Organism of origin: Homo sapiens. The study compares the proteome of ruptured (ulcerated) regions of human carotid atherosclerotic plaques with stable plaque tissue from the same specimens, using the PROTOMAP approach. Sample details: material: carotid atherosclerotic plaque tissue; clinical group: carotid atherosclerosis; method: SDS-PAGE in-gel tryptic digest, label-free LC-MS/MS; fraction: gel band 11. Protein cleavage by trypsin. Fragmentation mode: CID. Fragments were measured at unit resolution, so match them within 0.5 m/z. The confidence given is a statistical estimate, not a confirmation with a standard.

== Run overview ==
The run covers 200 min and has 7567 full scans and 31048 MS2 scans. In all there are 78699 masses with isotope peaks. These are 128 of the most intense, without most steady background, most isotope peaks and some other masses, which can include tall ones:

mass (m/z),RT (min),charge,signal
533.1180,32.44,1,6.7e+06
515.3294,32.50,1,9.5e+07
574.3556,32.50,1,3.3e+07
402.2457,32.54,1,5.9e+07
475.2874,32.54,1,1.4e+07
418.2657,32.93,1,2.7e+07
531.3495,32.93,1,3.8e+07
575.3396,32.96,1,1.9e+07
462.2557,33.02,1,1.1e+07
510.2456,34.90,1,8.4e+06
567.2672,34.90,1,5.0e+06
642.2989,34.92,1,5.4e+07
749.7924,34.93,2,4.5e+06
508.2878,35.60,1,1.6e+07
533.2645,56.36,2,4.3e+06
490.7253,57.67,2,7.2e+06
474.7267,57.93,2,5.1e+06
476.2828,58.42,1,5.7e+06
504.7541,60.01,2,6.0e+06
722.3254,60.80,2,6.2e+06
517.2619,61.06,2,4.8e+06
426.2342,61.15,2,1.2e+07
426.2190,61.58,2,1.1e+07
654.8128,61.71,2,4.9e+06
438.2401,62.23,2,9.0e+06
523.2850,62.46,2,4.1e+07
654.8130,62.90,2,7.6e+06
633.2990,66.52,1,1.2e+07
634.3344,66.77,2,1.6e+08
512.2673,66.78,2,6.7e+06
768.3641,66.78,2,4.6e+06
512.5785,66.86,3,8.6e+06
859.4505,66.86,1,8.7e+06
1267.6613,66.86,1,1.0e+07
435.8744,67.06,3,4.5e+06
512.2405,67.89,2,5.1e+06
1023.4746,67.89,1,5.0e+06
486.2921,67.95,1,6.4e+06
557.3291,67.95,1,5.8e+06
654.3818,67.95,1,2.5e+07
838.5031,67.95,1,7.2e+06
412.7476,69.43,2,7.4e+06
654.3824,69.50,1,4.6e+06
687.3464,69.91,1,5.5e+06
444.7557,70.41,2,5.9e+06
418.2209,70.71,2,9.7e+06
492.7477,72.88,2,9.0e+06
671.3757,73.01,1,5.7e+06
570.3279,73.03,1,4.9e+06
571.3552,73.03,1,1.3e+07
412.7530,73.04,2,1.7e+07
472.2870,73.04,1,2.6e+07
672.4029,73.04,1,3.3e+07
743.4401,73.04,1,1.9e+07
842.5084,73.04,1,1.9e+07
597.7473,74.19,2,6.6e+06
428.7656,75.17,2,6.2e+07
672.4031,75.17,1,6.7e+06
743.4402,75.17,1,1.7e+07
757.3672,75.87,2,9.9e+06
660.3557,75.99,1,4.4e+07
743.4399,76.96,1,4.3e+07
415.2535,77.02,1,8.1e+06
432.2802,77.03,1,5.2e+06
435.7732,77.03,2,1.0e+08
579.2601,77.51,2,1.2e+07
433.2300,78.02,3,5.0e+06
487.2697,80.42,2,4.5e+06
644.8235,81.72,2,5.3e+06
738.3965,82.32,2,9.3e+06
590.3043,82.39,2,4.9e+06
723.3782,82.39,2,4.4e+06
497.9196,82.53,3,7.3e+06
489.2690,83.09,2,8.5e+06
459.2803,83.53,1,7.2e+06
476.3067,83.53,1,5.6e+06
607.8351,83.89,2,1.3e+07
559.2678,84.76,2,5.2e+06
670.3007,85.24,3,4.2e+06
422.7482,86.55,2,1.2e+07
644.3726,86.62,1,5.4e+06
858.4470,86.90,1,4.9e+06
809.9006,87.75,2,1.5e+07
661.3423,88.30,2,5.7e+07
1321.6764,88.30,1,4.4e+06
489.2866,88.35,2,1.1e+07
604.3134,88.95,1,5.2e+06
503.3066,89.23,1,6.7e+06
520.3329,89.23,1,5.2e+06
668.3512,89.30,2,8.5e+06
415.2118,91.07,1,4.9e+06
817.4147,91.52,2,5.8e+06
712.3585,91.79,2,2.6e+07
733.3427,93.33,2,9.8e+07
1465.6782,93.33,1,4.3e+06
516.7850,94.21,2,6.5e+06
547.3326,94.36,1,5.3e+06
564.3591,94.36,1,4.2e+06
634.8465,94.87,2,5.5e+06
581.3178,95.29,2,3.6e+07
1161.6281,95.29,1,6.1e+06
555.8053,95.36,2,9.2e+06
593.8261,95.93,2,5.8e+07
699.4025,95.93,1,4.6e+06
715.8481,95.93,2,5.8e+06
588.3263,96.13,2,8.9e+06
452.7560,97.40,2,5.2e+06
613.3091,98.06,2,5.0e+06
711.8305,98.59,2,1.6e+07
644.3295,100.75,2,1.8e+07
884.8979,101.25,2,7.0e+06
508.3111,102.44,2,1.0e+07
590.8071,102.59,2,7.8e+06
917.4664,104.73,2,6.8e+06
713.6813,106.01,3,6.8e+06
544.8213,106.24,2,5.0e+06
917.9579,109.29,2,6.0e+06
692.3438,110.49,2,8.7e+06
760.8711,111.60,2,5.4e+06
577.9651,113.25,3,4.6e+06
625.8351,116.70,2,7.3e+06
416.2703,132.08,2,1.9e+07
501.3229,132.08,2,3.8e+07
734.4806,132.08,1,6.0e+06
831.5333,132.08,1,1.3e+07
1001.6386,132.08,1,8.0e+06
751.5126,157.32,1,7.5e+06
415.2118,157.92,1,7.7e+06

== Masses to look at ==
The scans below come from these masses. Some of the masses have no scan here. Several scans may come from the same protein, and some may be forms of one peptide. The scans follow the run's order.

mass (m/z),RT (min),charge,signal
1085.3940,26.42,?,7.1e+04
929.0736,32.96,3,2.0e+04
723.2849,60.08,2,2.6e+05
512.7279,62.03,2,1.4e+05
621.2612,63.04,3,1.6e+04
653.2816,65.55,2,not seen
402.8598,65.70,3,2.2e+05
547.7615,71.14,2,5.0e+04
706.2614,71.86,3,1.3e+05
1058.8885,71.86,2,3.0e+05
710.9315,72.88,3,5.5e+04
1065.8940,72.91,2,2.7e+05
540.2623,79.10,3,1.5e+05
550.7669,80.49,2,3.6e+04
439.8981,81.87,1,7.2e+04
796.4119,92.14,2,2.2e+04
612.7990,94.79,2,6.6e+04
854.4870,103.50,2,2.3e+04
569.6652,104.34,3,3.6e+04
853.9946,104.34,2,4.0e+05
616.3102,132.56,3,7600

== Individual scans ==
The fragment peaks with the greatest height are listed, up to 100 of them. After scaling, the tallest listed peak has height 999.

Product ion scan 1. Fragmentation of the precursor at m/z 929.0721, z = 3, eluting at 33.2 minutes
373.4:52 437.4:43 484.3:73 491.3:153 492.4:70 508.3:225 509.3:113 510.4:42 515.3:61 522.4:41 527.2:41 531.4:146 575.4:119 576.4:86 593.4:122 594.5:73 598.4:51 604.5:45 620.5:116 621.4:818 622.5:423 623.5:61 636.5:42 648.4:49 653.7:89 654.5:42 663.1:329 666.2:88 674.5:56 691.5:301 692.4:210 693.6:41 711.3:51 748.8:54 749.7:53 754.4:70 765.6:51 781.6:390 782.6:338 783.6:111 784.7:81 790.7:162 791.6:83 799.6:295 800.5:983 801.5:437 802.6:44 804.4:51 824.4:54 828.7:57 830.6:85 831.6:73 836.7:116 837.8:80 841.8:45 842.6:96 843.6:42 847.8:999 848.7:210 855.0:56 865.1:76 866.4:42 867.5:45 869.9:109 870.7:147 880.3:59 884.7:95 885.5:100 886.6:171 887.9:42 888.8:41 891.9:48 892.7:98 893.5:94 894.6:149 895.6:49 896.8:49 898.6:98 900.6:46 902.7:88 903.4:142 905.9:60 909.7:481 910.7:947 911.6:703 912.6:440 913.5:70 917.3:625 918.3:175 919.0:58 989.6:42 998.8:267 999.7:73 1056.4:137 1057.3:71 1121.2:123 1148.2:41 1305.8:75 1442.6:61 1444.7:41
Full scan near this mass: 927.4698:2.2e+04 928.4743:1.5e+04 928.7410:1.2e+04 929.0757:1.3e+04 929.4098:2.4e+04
Ranked matches:
* EDGNEEDKENQGDETQGQQPPQ[Deamidated]RR - less likely
* EDGNEEDKENQGDETQGQQ[Deamidated]PPQRR - less likely
* EDGNEEDKEN[Deamidated]QGDETQGQQPPQRR - less likely
* EDGNEEDKENQGDETQGQ[Deamidated]QPPQRR - less likely
Too few site-determining ions to place the modification firmly.
Fragment annotation (first sequence): 847.8 [y(22)+++] | 910.7 [y(7)] | 911.6 [y(7) isotope] | 917.3 [b(8)] | 918.3 [b(8) isotope] | 870.7 [y(15)++] | 1121.2 [y(19)++] | 674.5 [b(6)]

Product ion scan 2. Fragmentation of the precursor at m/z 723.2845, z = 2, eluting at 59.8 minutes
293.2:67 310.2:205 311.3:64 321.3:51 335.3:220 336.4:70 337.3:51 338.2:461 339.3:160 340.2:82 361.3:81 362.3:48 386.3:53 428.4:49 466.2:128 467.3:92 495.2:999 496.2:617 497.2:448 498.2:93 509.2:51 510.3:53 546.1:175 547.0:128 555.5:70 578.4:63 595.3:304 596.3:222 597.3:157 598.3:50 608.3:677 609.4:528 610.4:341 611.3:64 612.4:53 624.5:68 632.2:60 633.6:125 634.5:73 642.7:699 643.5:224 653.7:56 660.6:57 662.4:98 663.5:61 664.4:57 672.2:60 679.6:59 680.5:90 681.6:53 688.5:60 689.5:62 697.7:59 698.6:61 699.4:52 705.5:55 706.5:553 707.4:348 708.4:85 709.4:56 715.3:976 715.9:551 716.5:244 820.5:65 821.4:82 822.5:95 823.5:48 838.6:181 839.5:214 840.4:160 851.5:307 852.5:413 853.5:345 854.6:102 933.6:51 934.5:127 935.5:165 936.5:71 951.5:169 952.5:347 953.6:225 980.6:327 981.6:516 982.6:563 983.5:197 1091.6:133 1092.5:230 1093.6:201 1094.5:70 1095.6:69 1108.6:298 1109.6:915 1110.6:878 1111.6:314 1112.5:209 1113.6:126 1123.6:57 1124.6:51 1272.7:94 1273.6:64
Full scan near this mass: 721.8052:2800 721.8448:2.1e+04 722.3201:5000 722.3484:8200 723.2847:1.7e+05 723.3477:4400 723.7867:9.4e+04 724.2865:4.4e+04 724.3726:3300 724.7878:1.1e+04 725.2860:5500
Ranked matches:
* YTNSSADNEEC[Carbamidomethyl]R - highly likely
Fragment annotation: 982.6 [b(9)] | 980.6 [y(8)] | 335.3 [y(2)] | 983.5 [b(9) isotope] | 466.2 [b(4)] | 822.5 [y(6)] | 361.3 [b(3)-H2O] | 624.5 [b(6)] | 689.5 [y(5)-H2O] | 823.5 [y(6) isotope]

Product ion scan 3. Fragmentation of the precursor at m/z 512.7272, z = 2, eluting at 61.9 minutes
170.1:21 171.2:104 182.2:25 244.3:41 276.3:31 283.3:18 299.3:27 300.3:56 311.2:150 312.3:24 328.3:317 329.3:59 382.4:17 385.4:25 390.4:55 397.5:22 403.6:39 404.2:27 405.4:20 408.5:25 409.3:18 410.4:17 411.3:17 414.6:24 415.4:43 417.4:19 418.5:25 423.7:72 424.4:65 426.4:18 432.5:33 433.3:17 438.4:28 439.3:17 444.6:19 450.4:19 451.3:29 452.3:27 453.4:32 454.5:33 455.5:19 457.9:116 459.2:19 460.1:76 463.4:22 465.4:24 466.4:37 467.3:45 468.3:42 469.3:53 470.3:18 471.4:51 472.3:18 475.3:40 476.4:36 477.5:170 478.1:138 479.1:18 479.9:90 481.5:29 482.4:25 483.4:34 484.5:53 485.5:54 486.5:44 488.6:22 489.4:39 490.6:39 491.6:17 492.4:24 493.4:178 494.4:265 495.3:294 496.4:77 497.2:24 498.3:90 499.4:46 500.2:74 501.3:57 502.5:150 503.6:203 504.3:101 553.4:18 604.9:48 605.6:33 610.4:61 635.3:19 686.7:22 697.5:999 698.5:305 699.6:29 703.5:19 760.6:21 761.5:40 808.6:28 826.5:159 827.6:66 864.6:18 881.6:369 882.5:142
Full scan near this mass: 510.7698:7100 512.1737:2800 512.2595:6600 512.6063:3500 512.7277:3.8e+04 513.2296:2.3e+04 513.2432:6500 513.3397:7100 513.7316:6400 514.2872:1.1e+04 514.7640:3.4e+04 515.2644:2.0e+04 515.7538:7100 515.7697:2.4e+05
Ranked matches: no reliable match

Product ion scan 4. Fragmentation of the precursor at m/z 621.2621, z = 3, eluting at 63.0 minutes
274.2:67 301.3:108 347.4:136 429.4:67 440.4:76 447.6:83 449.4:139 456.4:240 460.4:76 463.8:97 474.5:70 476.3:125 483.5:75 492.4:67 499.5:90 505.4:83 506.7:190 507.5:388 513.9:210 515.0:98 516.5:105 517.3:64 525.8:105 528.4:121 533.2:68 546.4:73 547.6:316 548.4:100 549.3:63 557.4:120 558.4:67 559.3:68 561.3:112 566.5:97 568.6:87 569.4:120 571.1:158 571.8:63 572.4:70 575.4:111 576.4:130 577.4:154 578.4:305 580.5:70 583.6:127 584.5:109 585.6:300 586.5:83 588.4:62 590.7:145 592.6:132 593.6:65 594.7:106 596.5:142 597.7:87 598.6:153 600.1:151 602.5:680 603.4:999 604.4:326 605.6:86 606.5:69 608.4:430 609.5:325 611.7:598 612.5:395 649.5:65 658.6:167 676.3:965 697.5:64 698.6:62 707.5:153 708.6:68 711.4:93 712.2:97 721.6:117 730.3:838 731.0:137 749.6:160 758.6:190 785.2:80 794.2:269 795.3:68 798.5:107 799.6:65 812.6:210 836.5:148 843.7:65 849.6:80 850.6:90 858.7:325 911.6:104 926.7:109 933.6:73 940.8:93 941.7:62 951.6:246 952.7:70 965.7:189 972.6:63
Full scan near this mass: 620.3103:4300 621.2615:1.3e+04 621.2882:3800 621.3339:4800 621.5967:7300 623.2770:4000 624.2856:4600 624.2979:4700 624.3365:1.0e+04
Ranked matches: no reliable match

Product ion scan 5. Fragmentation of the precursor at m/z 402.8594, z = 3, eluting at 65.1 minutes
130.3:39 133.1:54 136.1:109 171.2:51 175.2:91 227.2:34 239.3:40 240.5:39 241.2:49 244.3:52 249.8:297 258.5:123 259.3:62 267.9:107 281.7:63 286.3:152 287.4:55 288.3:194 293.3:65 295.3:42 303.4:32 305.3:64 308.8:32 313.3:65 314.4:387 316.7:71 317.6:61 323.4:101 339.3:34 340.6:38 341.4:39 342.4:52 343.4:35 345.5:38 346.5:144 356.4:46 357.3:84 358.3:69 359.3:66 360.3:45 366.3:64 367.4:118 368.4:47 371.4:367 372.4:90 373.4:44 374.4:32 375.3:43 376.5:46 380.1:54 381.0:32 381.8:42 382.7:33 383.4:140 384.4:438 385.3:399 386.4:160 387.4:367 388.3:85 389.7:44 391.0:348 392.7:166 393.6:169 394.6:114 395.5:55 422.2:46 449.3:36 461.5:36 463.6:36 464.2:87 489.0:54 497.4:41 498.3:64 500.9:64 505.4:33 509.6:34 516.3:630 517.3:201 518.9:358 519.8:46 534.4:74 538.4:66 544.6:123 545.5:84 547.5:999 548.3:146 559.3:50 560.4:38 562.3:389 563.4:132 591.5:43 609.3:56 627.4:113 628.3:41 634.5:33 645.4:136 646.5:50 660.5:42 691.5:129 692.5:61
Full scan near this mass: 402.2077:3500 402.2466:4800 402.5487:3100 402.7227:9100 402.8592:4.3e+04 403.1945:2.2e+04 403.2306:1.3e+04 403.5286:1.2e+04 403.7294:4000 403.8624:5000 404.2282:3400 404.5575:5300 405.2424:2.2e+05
Ranked matches:
* VADM[Oxidation]EEMLPR - highly likely
Fragment annotation: 516.3 [y(4)] | 562.3 [b(5)] | 518.9 [y(8)++] | 517.3 [y(4) isotope] | 286.3 [b(3)] | 346.5 [b(6)++] | 645.4 [y(5)] | 563.4 [b(5) isotope] | 691.5 [b(6)] | 367.4 [y(3)-H2O] | 323.4 [y(5)++] | 175.2 [y(1)] | 692.5 [b(6) isotope] | 171.2 [b(2)] | 646.5 [y(5) isotope]

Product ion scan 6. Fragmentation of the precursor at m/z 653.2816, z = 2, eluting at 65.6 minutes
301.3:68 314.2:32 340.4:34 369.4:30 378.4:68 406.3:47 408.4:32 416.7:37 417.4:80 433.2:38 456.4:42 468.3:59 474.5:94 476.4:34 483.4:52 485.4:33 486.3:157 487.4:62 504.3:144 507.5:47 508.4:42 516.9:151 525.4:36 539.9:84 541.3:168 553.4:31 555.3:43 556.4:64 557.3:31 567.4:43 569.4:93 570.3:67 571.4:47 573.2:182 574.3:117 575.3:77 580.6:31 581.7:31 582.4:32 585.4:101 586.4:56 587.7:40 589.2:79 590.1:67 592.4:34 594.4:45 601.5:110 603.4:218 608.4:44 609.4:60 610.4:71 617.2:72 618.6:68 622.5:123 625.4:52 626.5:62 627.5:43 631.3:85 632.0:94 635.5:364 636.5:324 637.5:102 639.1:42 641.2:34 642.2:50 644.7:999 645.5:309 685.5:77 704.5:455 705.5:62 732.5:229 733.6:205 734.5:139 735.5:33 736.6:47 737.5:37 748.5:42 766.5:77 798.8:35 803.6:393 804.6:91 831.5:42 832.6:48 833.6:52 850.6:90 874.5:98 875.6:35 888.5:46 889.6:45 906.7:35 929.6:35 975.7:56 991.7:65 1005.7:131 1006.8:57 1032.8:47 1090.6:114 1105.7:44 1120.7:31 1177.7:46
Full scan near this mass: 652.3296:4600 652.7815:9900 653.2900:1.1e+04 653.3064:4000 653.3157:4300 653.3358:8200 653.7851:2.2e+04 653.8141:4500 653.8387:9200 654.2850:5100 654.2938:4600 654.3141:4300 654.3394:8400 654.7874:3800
Ranked matches:
* AQDSATYYC[Carbamidomethyl]AR - highly likely
Fragment annotation: 644.7 [precursor-H2O++] | 732.5 [y(5)] | 569.4 [y(4)] | 406.3 [y(3)]

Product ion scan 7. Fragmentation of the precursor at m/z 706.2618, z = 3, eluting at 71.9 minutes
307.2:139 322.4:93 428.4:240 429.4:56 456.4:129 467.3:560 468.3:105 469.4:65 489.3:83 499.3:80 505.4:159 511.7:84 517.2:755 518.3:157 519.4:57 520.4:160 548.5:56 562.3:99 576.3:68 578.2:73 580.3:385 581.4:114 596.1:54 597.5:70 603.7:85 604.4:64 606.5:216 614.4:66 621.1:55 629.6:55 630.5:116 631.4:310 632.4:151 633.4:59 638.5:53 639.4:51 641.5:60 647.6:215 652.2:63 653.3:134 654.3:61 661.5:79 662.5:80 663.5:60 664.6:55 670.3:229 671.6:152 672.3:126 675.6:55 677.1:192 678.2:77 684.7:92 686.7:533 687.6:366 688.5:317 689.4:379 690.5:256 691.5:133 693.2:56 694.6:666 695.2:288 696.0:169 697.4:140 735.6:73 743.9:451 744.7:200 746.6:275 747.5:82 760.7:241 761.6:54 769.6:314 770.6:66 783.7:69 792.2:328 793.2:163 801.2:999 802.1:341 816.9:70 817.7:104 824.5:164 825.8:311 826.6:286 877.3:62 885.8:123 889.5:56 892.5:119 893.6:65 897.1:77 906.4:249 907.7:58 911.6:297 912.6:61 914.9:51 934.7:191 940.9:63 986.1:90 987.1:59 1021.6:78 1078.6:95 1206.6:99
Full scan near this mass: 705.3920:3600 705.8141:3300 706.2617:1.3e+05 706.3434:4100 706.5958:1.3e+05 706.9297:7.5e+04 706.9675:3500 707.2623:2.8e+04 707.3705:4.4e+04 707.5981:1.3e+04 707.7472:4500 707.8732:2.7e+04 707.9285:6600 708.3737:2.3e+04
Ranked matches:
* AC[Carbamidomethyl]DGINDC[Carbamidomethyl]GDQSDELC[Carbamidomethyl]C[Carbamidomethyl]K - almost certain
Fragment annotation: 801.2 [y(13)++] | 517.2 [b(5)] | 467.3 [y(3)] | 686.7 [y(11)++] | 743.9 [y(12)++] | 580.3 [y(4)] | 769.6 [b(14)++] | 825.8 [b(15)++] | 631.4 [b(6)] | 911.6 [y(7)] | 906.4 [b(8)] | 606.5 [y(10)++] | 647.6 [b(12)++] | 824.5 [y(6)] | 520.4 [y(8)++] | 518.3 [b(5) isotope] | 632.4 [b(6) isotope] | 307.2 [y(2)] | 456.4 [y(7)++] | 581.4 [y(4) isotope] | 468.3 [y(3) isotope] | 1206.6 [b(11)] | 562.3 [y(4)-H2O] | 1078.6 [b(10)] | 986.1 [b(17)++] | 489.3 [a(5)] | 499.3 [b(5)-H2O] | 1021.6 [y(8)-H2O] | 614.4 [b(6)-NH3] | 912.6 [y(7) isotope]

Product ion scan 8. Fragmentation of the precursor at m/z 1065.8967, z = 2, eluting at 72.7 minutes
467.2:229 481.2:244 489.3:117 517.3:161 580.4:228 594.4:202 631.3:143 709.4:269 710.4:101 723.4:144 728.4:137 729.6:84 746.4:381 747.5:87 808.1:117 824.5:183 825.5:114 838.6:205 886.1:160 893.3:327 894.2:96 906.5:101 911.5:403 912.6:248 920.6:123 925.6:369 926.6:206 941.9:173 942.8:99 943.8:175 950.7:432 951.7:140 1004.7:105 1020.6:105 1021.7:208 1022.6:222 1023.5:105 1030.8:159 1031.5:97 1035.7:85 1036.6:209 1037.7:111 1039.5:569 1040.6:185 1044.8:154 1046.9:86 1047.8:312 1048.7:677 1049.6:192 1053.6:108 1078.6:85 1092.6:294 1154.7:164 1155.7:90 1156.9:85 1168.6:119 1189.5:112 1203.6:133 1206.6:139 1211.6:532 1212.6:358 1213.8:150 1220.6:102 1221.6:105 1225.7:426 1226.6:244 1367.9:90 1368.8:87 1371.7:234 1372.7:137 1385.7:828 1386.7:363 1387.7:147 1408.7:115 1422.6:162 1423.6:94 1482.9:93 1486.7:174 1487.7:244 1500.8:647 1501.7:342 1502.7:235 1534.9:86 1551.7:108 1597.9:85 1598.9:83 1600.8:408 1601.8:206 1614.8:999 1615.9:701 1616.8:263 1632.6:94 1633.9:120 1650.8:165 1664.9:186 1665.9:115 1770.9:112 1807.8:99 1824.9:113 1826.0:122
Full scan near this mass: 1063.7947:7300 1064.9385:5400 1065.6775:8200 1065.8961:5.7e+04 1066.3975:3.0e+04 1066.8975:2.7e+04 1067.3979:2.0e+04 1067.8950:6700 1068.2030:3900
Compared with scan 7, the neutral mass is about 14.02 Da heavier. The peaks in common include scan 7's b(5), b(6), y(3), y(4), y(6) and y(7). Moved by the same mass, divided by the ion's charge: scan 7's b(8) to 920.6, b(10) to 1092.6, b(11) to 1220.6, y(13)++ to 808.1.
Ranked matches:
* AC[Carbamidomethyl]DGINDC[Propionamide]GDQSDELC[Carbamidomethyl]C[Carbamidomethyl]K - highly likely
Fragment annotation: 1614.8 [y(13)] | 1385.7 [y(11)] | 1615.9 [y(13) isotope] | 1500.8 [y(12)] | 1039.5 [y(8)] | 1211.6 [y(10)] | 950.7 [y(16)++] | 911.5 [y(7)] | 746.4 [b(7)] | 1386.7 [y(11) isotope] | 1212.6 [y(10) isotope] | 1501.7 [y(12) isotope] | 893.3 [y(15)++] | 1092.6 [b(10)] | 709.4 [y(5)] | 912.6 [y(7) isotope] | 467.2 [y(3)] | 580.4 [y(4)] | 1040.6 [y(8) isotope] | 824.5 [y(6)] | 1154.7 [y(9)] | 1422.6 [b(13)] | 517.3 [b(5)] | 631.3 [b(6)] | 728.4 [b(7)-H2O] | 1203.6 [b(11)-NH3] | 920.6 [b(8)] | 489.3 [a(5)] | 808.1 [y(13)++] | 825.5 [y(6) isotope] | 1551.7 [b(14)] | 1220.6 [b(11)] | 710.4 [y(5) isotope] | 1423.6 [b(13) isotope] | 1155.7 [y(9) isotope] | 747.5 [b(7) isotope] | 729.6 [b(7)-H2O isotope]

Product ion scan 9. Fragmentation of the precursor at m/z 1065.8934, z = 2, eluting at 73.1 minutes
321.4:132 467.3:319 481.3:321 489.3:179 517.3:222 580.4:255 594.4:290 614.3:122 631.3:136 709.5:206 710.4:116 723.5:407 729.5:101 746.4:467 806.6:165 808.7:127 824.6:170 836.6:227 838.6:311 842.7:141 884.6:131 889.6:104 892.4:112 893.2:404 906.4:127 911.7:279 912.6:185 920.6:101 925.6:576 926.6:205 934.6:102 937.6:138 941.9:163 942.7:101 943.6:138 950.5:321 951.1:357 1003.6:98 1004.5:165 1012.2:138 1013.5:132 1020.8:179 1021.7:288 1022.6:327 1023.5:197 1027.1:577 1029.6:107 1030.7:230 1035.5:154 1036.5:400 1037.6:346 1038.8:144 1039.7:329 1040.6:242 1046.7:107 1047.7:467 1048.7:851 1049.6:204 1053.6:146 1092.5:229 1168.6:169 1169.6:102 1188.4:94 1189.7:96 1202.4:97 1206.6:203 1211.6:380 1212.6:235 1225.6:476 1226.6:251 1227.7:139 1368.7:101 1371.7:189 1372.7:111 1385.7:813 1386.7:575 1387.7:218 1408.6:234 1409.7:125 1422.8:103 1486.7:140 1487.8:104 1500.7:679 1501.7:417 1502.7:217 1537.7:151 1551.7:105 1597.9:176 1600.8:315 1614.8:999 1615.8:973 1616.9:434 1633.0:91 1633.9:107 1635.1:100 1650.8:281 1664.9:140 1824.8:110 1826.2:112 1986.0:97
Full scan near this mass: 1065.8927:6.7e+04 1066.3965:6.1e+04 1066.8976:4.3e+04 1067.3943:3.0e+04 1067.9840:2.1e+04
Same precursor as scan 8 and at about the same time. A modification may sit on another residue here, which would move the fragments between the two sites. The peaks in common include scan 8's b(5), b(6), b(7), y(11), y(12), y(13), y(15)++ and y(16)++.
Ranked matches:
* AC[Carbamidomethyl]DGINDC[Carbamidomethyl]GDQSDELC[Carbamidomethyl]C[Propionamide]K - more likely than not
Fragment annotation: 1614.8 [y(13)] | 1615.8 [y(13) isotope] | 1385.7 [y(11)] | 1500.7 [y(12)] | 925.6 [y(7)] | 1386.7 [y(11) isotope] | 1225.6 [y(10)] | 746.4 [b(7)] | 1501.7 [y(12) isotope] | 723.5 [y(5)] | 893.2 [y(15)++] | 950.5 [y(16)++] | 481.3 [y(3)] | 838.6 [y(6)] | 594.4 [y(4)] | 1650.8 [b(15)] | 1226.6 [y(10) isotope] | 1408.6 [b(13)] | 1030.7 [y(17)++] | 517.3 [b(5)] | 926.6 [y(7) isotope] | 1206.6 [b(11)] | 489.3 [a(5)] | 1168.6 [y(9)] | 1035.5 [y(8)-H2O] | 1537.7 [b(14)] | 1053.6 [y(8)] | 631.3 [b(6)] | 321.4 [y(2)] | 906.4 [b(8)] | 1409.7 [b(13) isotope] | 614.3 [b(6)-NH3] | 1169.6 [y(9) isotope] | 729.5 [b(7)-NH3]

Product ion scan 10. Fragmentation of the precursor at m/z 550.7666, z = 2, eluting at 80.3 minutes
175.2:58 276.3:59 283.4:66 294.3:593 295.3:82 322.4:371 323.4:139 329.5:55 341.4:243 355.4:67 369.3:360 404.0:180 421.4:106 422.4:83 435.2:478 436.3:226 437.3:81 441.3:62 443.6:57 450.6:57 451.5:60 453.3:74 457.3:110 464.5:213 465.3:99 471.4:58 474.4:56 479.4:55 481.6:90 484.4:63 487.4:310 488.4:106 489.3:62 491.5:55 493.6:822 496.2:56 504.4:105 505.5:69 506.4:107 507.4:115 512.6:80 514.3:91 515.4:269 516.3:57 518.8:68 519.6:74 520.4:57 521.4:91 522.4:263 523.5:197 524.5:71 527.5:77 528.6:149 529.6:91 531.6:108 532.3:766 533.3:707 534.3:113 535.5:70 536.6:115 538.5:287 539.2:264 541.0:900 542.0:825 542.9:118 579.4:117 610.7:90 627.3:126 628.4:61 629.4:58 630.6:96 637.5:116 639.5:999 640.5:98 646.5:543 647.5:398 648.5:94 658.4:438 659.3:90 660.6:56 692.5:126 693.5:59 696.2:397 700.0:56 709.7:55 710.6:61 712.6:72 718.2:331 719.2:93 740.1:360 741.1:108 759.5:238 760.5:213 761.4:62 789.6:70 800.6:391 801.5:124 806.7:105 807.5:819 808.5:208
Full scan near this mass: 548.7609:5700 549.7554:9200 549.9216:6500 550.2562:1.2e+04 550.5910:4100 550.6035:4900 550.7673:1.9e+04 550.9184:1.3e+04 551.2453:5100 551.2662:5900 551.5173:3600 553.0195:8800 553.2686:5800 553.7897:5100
Ranked matches:
* N[Deamidated]GKYDLDFK - more likely than not
Fragment annotation: 493.6 [y(8)++] | 807.5 [b(7)] | 294.3 [y(2)] | 800.6 [y(6)] | 522.4 [y(4)] | 464.5 [b(4)] | 808.5 [b(7) isotope] | 692.5 [b(6)] | 801.5 [y(6) isotope] | 579.4 [b(5)] | 637.5 [y(5)] | 789.6 [b(7)-H2O] | 283.4 [b(3)-H2O] | 693.5 [b(6) isotope] | 276.3 [y(2)-H2O]

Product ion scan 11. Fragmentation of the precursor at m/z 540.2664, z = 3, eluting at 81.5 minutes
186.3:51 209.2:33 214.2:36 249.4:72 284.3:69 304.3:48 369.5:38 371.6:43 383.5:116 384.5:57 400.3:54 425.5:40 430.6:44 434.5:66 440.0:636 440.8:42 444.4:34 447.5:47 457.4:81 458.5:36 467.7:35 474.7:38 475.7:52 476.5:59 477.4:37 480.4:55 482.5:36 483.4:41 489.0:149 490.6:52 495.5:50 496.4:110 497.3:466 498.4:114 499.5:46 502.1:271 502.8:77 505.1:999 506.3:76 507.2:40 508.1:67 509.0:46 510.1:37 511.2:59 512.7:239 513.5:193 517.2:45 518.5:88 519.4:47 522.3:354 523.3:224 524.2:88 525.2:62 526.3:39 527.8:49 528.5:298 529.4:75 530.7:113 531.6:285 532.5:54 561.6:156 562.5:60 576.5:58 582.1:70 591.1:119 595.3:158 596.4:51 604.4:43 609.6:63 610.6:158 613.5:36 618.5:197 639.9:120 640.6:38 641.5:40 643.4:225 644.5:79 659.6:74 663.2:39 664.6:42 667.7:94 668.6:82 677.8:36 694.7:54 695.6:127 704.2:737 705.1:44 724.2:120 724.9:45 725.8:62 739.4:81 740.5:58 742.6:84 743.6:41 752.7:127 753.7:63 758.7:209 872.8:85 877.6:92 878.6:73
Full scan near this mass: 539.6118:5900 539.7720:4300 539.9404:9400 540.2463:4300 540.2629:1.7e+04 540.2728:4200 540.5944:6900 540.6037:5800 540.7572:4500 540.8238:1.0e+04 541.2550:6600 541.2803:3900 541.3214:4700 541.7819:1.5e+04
Ranked matches:
* VALVYGQM[Oxidation]N[Deamidated]EPPGAR - less likely
* VALVYGQM[Oxidation]NEPPGAR picked at isotope +1 - less likely
* VALVYGQ[Deamidated]M[Oxidation]NEPPGAR - less likely
Fragment annotation (first sequence): 440.0 [b(8)++] | 497.3 [y(5) or b(9)++] | 610.6 [b(11)++] | 284.3 [b(3)] | 400.3 [y(4)]

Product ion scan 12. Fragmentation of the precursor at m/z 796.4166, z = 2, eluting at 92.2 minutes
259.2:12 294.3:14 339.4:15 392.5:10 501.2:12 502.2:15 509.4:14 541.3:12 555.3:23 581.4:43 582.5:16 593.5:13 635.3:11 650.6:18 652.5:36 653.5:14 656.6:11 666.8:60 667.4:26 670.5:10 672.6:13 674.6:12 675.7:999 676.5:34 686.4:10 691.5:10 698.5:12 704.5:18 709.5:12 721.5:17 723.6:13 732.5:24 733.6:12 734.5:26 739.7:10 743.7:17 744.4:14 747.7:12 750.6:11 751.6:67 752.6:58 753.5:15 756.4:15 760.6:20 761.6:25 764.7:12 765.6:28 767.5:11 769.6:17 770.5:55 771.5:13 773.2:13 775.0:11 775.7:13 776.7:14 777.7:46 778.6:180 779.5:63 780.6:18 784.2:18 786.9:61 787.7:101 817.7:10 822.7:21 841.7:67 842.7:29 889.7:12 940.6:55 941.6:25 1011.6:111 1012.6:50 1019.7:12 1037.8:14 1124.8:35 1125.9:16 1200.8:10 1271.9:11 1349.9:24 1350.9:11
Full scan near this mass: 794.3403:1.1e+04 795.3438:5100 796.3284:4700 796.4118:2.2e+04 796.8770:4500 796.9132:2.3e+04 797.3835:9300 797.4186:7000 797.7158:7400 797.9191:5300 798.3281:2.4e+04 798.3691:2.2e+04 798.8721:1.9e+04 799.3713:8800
Ranked matches:
* LEPQIAVANTYAC[Propionamide]K - more likely than not
Fragment annotation: 675.7 [y(12)++] | 1011.6 [y(9)] | 787.7 [precursor-H2O++] | 751.6 [b(7)] | 770.5 [y(6)] | 940.6 [y(8)] | 1012.6 [y(9) isotope] | 581.4 [b(5)] | 652.5 [b(6)] | 1124.8 [y(10)] | 734.5 [b(7)-NH3] | 941.6 [y(8) isotope] | 1349.9 [y(12)] | 555.3 [y(4)] | 822.7 [b(8)] | 582.5 [b(5) isotope] | 1125.9 [y(10) isotope] | 653.5 [b(6) isotope] | 771.5 [y(6) isotope] | 1350.9 [y(12) isotope]

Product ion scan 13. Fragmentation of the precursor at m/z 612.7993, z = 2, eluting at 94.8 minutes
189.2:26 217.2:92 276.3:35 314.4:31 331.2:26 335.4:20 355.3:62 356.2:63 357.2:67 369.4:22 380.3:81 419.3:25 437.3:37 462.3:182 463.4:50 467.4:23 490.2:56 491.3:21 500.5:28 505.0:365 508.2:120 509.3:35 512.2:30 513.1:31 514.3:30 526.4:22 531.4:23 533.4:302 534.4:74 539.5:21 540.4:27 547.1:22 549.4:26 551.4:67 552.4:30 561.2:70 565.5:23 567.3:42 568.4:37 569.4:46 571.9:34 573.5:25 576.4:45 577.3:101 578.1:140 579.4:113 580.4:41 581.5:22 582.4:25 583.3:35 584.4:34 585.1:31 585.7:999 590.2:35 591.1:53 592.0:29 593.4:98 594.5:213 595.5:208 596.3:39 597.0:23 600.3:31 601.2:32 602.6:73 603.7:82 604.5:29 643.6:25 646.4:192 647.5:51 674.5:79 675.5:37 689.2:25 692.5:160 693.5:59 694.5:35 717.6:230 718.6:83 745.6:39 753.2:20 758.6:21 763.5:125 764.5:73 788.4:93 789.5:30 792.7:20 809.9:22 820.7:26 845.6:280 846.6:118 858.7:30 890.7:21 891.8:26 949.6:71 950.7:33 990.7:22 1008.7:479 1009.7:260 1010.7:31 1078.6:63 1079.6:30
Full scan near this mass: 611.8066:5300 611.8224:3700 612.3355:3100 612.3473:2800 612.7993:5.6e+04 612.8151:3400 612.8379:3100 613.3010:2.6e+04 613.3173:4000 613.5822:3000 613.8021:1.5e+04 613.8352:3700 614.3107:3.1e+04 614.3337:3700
Ranked matches:
* SEYGAALAWEK - almost certain
Fragment annotation: 1008.7 [y(9)] | 505.0 [y(9)++] | 533.4 [y(4)] | 845.6 [y(8)] | 1009.7 [y(9) isotope] | 717.6 [y(6)] | 646.4 [y(5)] | 462.3 [y(3)] | 692.5 [b(7)] | 763.5 [b(8)] | 508.2 [b(5)] | 846.6 [y(8) isotope] | 579.4 [b(6)] | 788.4 [y(7)] | 217.2 [b(2)] | 718.6 [y(6) isotope] | 603.7 [precursor-H2O++] | 380.3 [b(3)] | 534.4 [y(4) isotope] | 764.5 [b(8) isotope] | 949.6 [b(9)] | 1078.6 [b(10)] | 693.5 [b(7) isotope] | 490.2 [b(5)-H2O] | 647.5 [y(5) isotope] | 463.4 [y(3) isotope] | 580.4 [b(6) isotope] | 437.3 [b(4)] | 276.3 [y(2)] | 509.3 [b(5) isotope] | 950.7 [b(9) isotope] | 1079.6 [b(10) isotope] | 789.5 [y(7) isotope] | 189.2 [a(2)] | 419.3 [b(4)-H2O] | 491.3 [b(5)-H2O isotope]

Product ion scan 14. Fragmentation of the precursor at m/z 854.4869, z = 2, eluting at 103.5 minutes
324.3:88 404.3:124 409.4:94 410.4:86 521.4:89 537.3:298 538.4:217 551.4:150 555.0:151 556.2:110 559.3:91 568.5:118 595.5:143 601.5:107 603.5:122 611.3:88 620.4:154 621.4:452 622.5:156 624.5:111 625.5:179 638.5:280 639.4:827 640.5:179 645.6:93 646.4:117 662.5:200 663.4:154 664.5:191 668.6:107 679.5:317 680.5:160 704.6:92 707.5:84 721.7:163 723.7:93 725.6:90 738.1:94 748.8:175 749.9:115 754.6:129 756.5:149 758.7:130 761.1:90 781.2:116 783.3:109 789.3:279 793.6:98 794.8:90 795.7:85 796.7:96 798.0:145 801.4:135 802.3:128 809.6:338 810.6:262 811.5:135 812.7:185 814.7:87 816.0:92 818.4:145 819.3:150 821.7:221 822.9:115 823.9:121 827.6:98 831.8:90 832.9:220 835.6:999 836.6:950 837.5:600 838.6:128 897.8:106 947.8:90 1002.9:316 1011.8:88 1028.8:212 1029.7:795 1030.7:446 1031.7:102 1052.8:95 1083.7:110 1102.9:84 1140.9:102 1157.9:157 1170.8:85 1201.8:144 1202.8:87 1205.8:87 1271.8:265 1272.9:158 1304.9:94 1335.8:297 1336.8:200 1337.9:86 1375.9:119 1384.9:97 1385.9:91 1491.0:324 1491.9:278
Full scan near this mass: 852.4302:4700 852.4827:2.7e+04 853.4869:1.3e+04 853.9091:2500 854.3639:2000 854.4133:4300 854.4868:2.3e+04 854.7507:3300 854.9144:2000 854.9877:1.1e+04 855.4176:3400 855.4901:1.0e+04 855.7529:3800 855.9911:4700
Ranked matches:
* LPILNQPSTQIVAN[Deamidated]AK - almost certain
Fragment annotation: 1029.7 [y(10)] | 1030.7 [y(10) isotope] | 1491.0 [b(14)] | 679.5 [b(6)] | 1491.9 [b(14) isotope] | 1271.8 [y(12)] | 662.5 [b(6)-NH3] | 680.5 [b(6) isotope] | 1272.9 [y(12) isotope] | 1157.9 [y(11)] | 551.4 [b(5)] | 758.7 [b(7)-H2O] | 404.3 [y(4)] | 1375.9 [b(13)] | 1384.9 [y(13)] | 409.4 [a(4)] | 1304.9 [b(12)] | 1385.9 [y(13) isotope] | 324.3 [b(3)] | 1205.8 [b(11)]

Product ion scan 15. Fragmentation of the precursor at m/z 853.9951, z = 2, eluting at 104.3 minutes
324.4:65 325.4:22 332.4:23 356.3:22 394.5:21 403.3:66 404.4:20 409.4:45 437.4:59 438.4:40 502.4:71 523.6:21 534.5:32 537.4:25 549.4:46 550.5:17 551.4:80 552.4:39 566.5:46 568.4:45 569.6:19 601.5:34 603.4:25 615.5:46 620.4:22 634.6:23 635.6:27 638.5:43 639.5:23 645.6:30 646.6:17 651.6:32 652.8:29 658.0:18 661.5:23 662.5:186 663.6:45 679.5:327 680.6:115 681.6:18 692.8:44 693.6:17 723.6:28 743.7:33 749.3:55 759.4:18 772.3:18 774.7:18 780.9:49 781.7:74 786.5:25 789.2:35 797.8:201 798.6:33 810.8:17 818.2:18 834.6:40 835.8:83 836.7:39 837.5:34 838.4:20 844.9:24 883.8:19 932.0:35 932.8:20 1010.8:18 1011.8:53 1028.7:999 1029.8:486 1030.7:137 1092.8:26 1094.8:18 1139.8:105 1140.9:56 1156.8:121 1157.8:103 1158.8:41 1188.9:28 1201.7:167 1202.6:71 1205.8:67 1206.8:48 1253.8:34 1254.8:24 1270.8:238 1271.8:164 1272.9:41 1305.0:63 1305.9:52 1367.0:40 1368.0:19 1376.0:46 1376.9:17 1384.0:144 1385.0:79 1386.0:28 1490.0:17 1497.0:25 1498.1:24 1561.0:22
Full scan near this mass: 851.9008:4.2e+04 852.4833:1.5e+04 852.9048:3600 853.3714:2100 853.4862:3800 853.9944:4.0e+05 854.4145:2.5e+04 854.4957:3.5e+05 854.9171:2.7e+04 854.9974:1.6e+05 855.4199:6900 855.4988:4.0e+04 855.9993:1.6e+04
Compared with scan 14, this peptide measures about 0.98 Da lighter. Shared peaks include scan 14's b(3), b(5), b(6), b(11), b(12) and b(13).
Ranked matches:
* LPILNQPSTQIVANAK - almost certain
Fragment annotation: 1028.7 [y(10)] | 1029.8 [y(10) isotope] | 679.5 [b(6)] | 1270.8 [y(12)] | 797.8 [y(15)++] | 662.5 [b(6)-NH3] | 1271.8 [y(12) isotope] | 1384.0 [y(13)] | 1156.8 [y(11)] | 680.6 [b(6) isotope] | 1139.8 [y(11)-NH3] | 1157.8 [y(11) isotope] | 551.4 [b(5)] | 1385.0 [y(13) isotope] | 502.4 [y(5)] | 1205.8 [b(11)] | 403.3 [y(4)] | 324.4 [b(3)] | 1305.0 [b(12)] | 437.4 [b(4)] | 1140.9 [y(11)-NH3 isotope] | 1305.9 [b(12) isotope] | 1206.8 [b(11) isotope] | 615.5 [y(6)] | 1376.0 [b(13)] | 409.4 [a(4)] | 663.6 [b(6)-NH3 isotope] | 552.4 [b(5) isotope] | 1253.8 [y(12)-NH3] | 743.7 [y(7)] | 534.5 [b(5)-NH3] | 651.6 [a(6)] | 1092.8 [b(10)] | 1497.0 [y(14)] | 1254.8 [y(12)-NH3 isotope] | 1498.1 [y(14) isotope] | 332.4 [y(3)] | 661.5 [b(6)-H2O] | 1561.0 [b(15)] | 404.4 [y(4) isotope] | 1490.0 [b(14)] | 1376.9 [b(13) isotope]

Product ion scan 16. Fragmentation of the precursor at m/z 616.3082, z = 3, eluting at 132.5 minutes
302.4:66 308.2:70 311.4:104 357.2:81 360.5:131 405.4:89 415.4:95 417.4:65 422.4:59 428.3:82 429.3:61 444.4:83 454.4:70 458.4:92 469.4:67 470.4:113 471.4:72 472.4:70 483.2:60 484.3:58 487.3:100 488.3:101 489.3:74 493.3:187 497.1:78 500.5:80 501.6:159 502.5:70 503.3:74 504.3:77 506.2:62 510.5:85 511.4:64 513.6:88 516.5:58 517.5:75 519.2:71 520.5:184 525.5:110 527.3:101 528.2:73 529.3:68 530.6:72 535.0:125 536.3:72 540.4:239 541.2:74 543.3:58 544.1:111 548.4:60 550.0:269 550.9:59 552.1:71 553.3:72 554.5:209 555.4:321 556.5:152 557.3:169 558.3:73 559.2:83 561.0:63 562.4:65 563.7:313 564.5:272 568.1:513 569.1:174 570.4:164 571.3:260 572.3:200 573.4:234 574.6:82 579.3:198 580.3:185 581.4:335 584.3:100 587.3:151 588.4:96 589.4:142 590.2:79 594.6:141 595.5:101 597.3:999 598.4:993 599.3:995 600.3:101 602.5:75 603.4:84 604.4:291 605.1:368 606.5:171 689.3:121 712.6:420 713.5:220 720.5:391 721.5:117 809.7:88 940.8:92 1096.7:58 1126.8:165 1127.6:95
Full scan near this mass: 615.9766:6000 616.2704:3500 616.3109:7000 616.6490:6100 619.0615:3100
Ranked matches:
* LDLQEINN[Deamidated]WVQAQM[Oxidation]K - about even
* LDLQEIN[Deamidated]NWVQAQM[Oxidation]K - about even
Too few site-determining ions to place the modification firmly.
Fragment annotation (first sequence): 599.3 [b(5)] | 568.1 [y(9)++] | 712.6 [b(6)] | 720.5 [y(6)] | 605.1 [b(10)-H2O++] | 581.4 [b(5)-H2O] | 555.4 [b(9)-H2O++] | 604.4 [y(5)-NH3] | 493.3 [y(4)] | 689.3 [y(11)++] | 721.5 [y(6) isotope] | 470.4 [b(4)] | 311.4 [y(5)++] | 600.3 [b(5) isotope] | 603.4 [y(5)-H2O] | 422.4 [y(3)]

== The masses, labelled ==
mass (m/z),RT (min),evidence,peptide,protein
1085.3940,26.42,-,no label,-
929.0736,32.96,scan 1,EDGNEEDKENQGDETQGQQPPQ[Deamidated]RR (only a guess),"YBX1, if the peptide is right"
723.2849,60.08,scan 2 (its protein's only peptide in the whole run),YTNSSADNEEC[Carbamidomethyl]R,TENM3 (rests on one peptide)
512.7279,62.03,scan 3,no label,-
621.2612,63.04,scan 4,no label,-
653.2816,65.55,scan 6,AQDSATYYC[Carbamidomethyl]AR,-
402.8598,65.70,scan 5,VADM[Oxidation]EEMLPR,CPQ
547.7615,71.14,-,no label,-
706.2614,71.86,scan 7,AC[Carbamidomethyl]DGINDC[Carbamidomethyl]GDQSDELC[Carbamidomethyl]C[Carbamidomethyl]K,CFI
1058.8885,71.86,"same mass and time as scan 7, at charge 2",AC[Carbamidomethyl]DGINDC[Carbamidomethyl]GDQSDELC[Carbamidomethyl]C[Carbamidomethyl]K,CFI
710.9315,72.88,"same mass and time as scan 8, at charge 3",AC[Carbamidomethyl]DGINDC[Propionamide]GDQSDELC[Carbamidomethyl]C[Carbamidomethyl]K,CFI
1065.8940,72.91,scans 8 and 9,AC[Carbamidomethyl]DGINDC[Propionamide]GDQSDELC[Carbamidomethyl]C[Carbamidomethyl]K,CFI
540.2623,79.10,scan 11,VALVYGQM[Oxidation]N[Deamidated]EPPGAR (only a guess),"ATP5F1B, if the peptide is right"
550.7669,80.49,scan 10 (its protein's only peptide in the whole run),N[Deamidated]GKYDLDFK (uncertain),"ENO3, if the peptide is right (rests on one peptide)"
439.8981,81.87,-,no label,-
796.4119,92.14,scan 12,LEPQIAVANTYAC[Propionamide]K (uncertain),"PLIN2, if the peptide is right"
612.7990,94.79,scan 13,SEYGAALAWEK,C6
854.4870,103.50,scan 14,LPILNQPSTQIVAN[Deamidated]AK,PLIN2
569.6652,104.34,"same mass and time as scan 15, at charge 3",LPILNQPSTQIVANAK,PLIN2
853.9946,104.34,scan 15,LPILNQPSTQIVANAK,PLIN2
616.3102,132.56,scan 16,LDLQEINN[Deamidated]WVQAQM[Oxidation]K (site uncertain),SERPINF1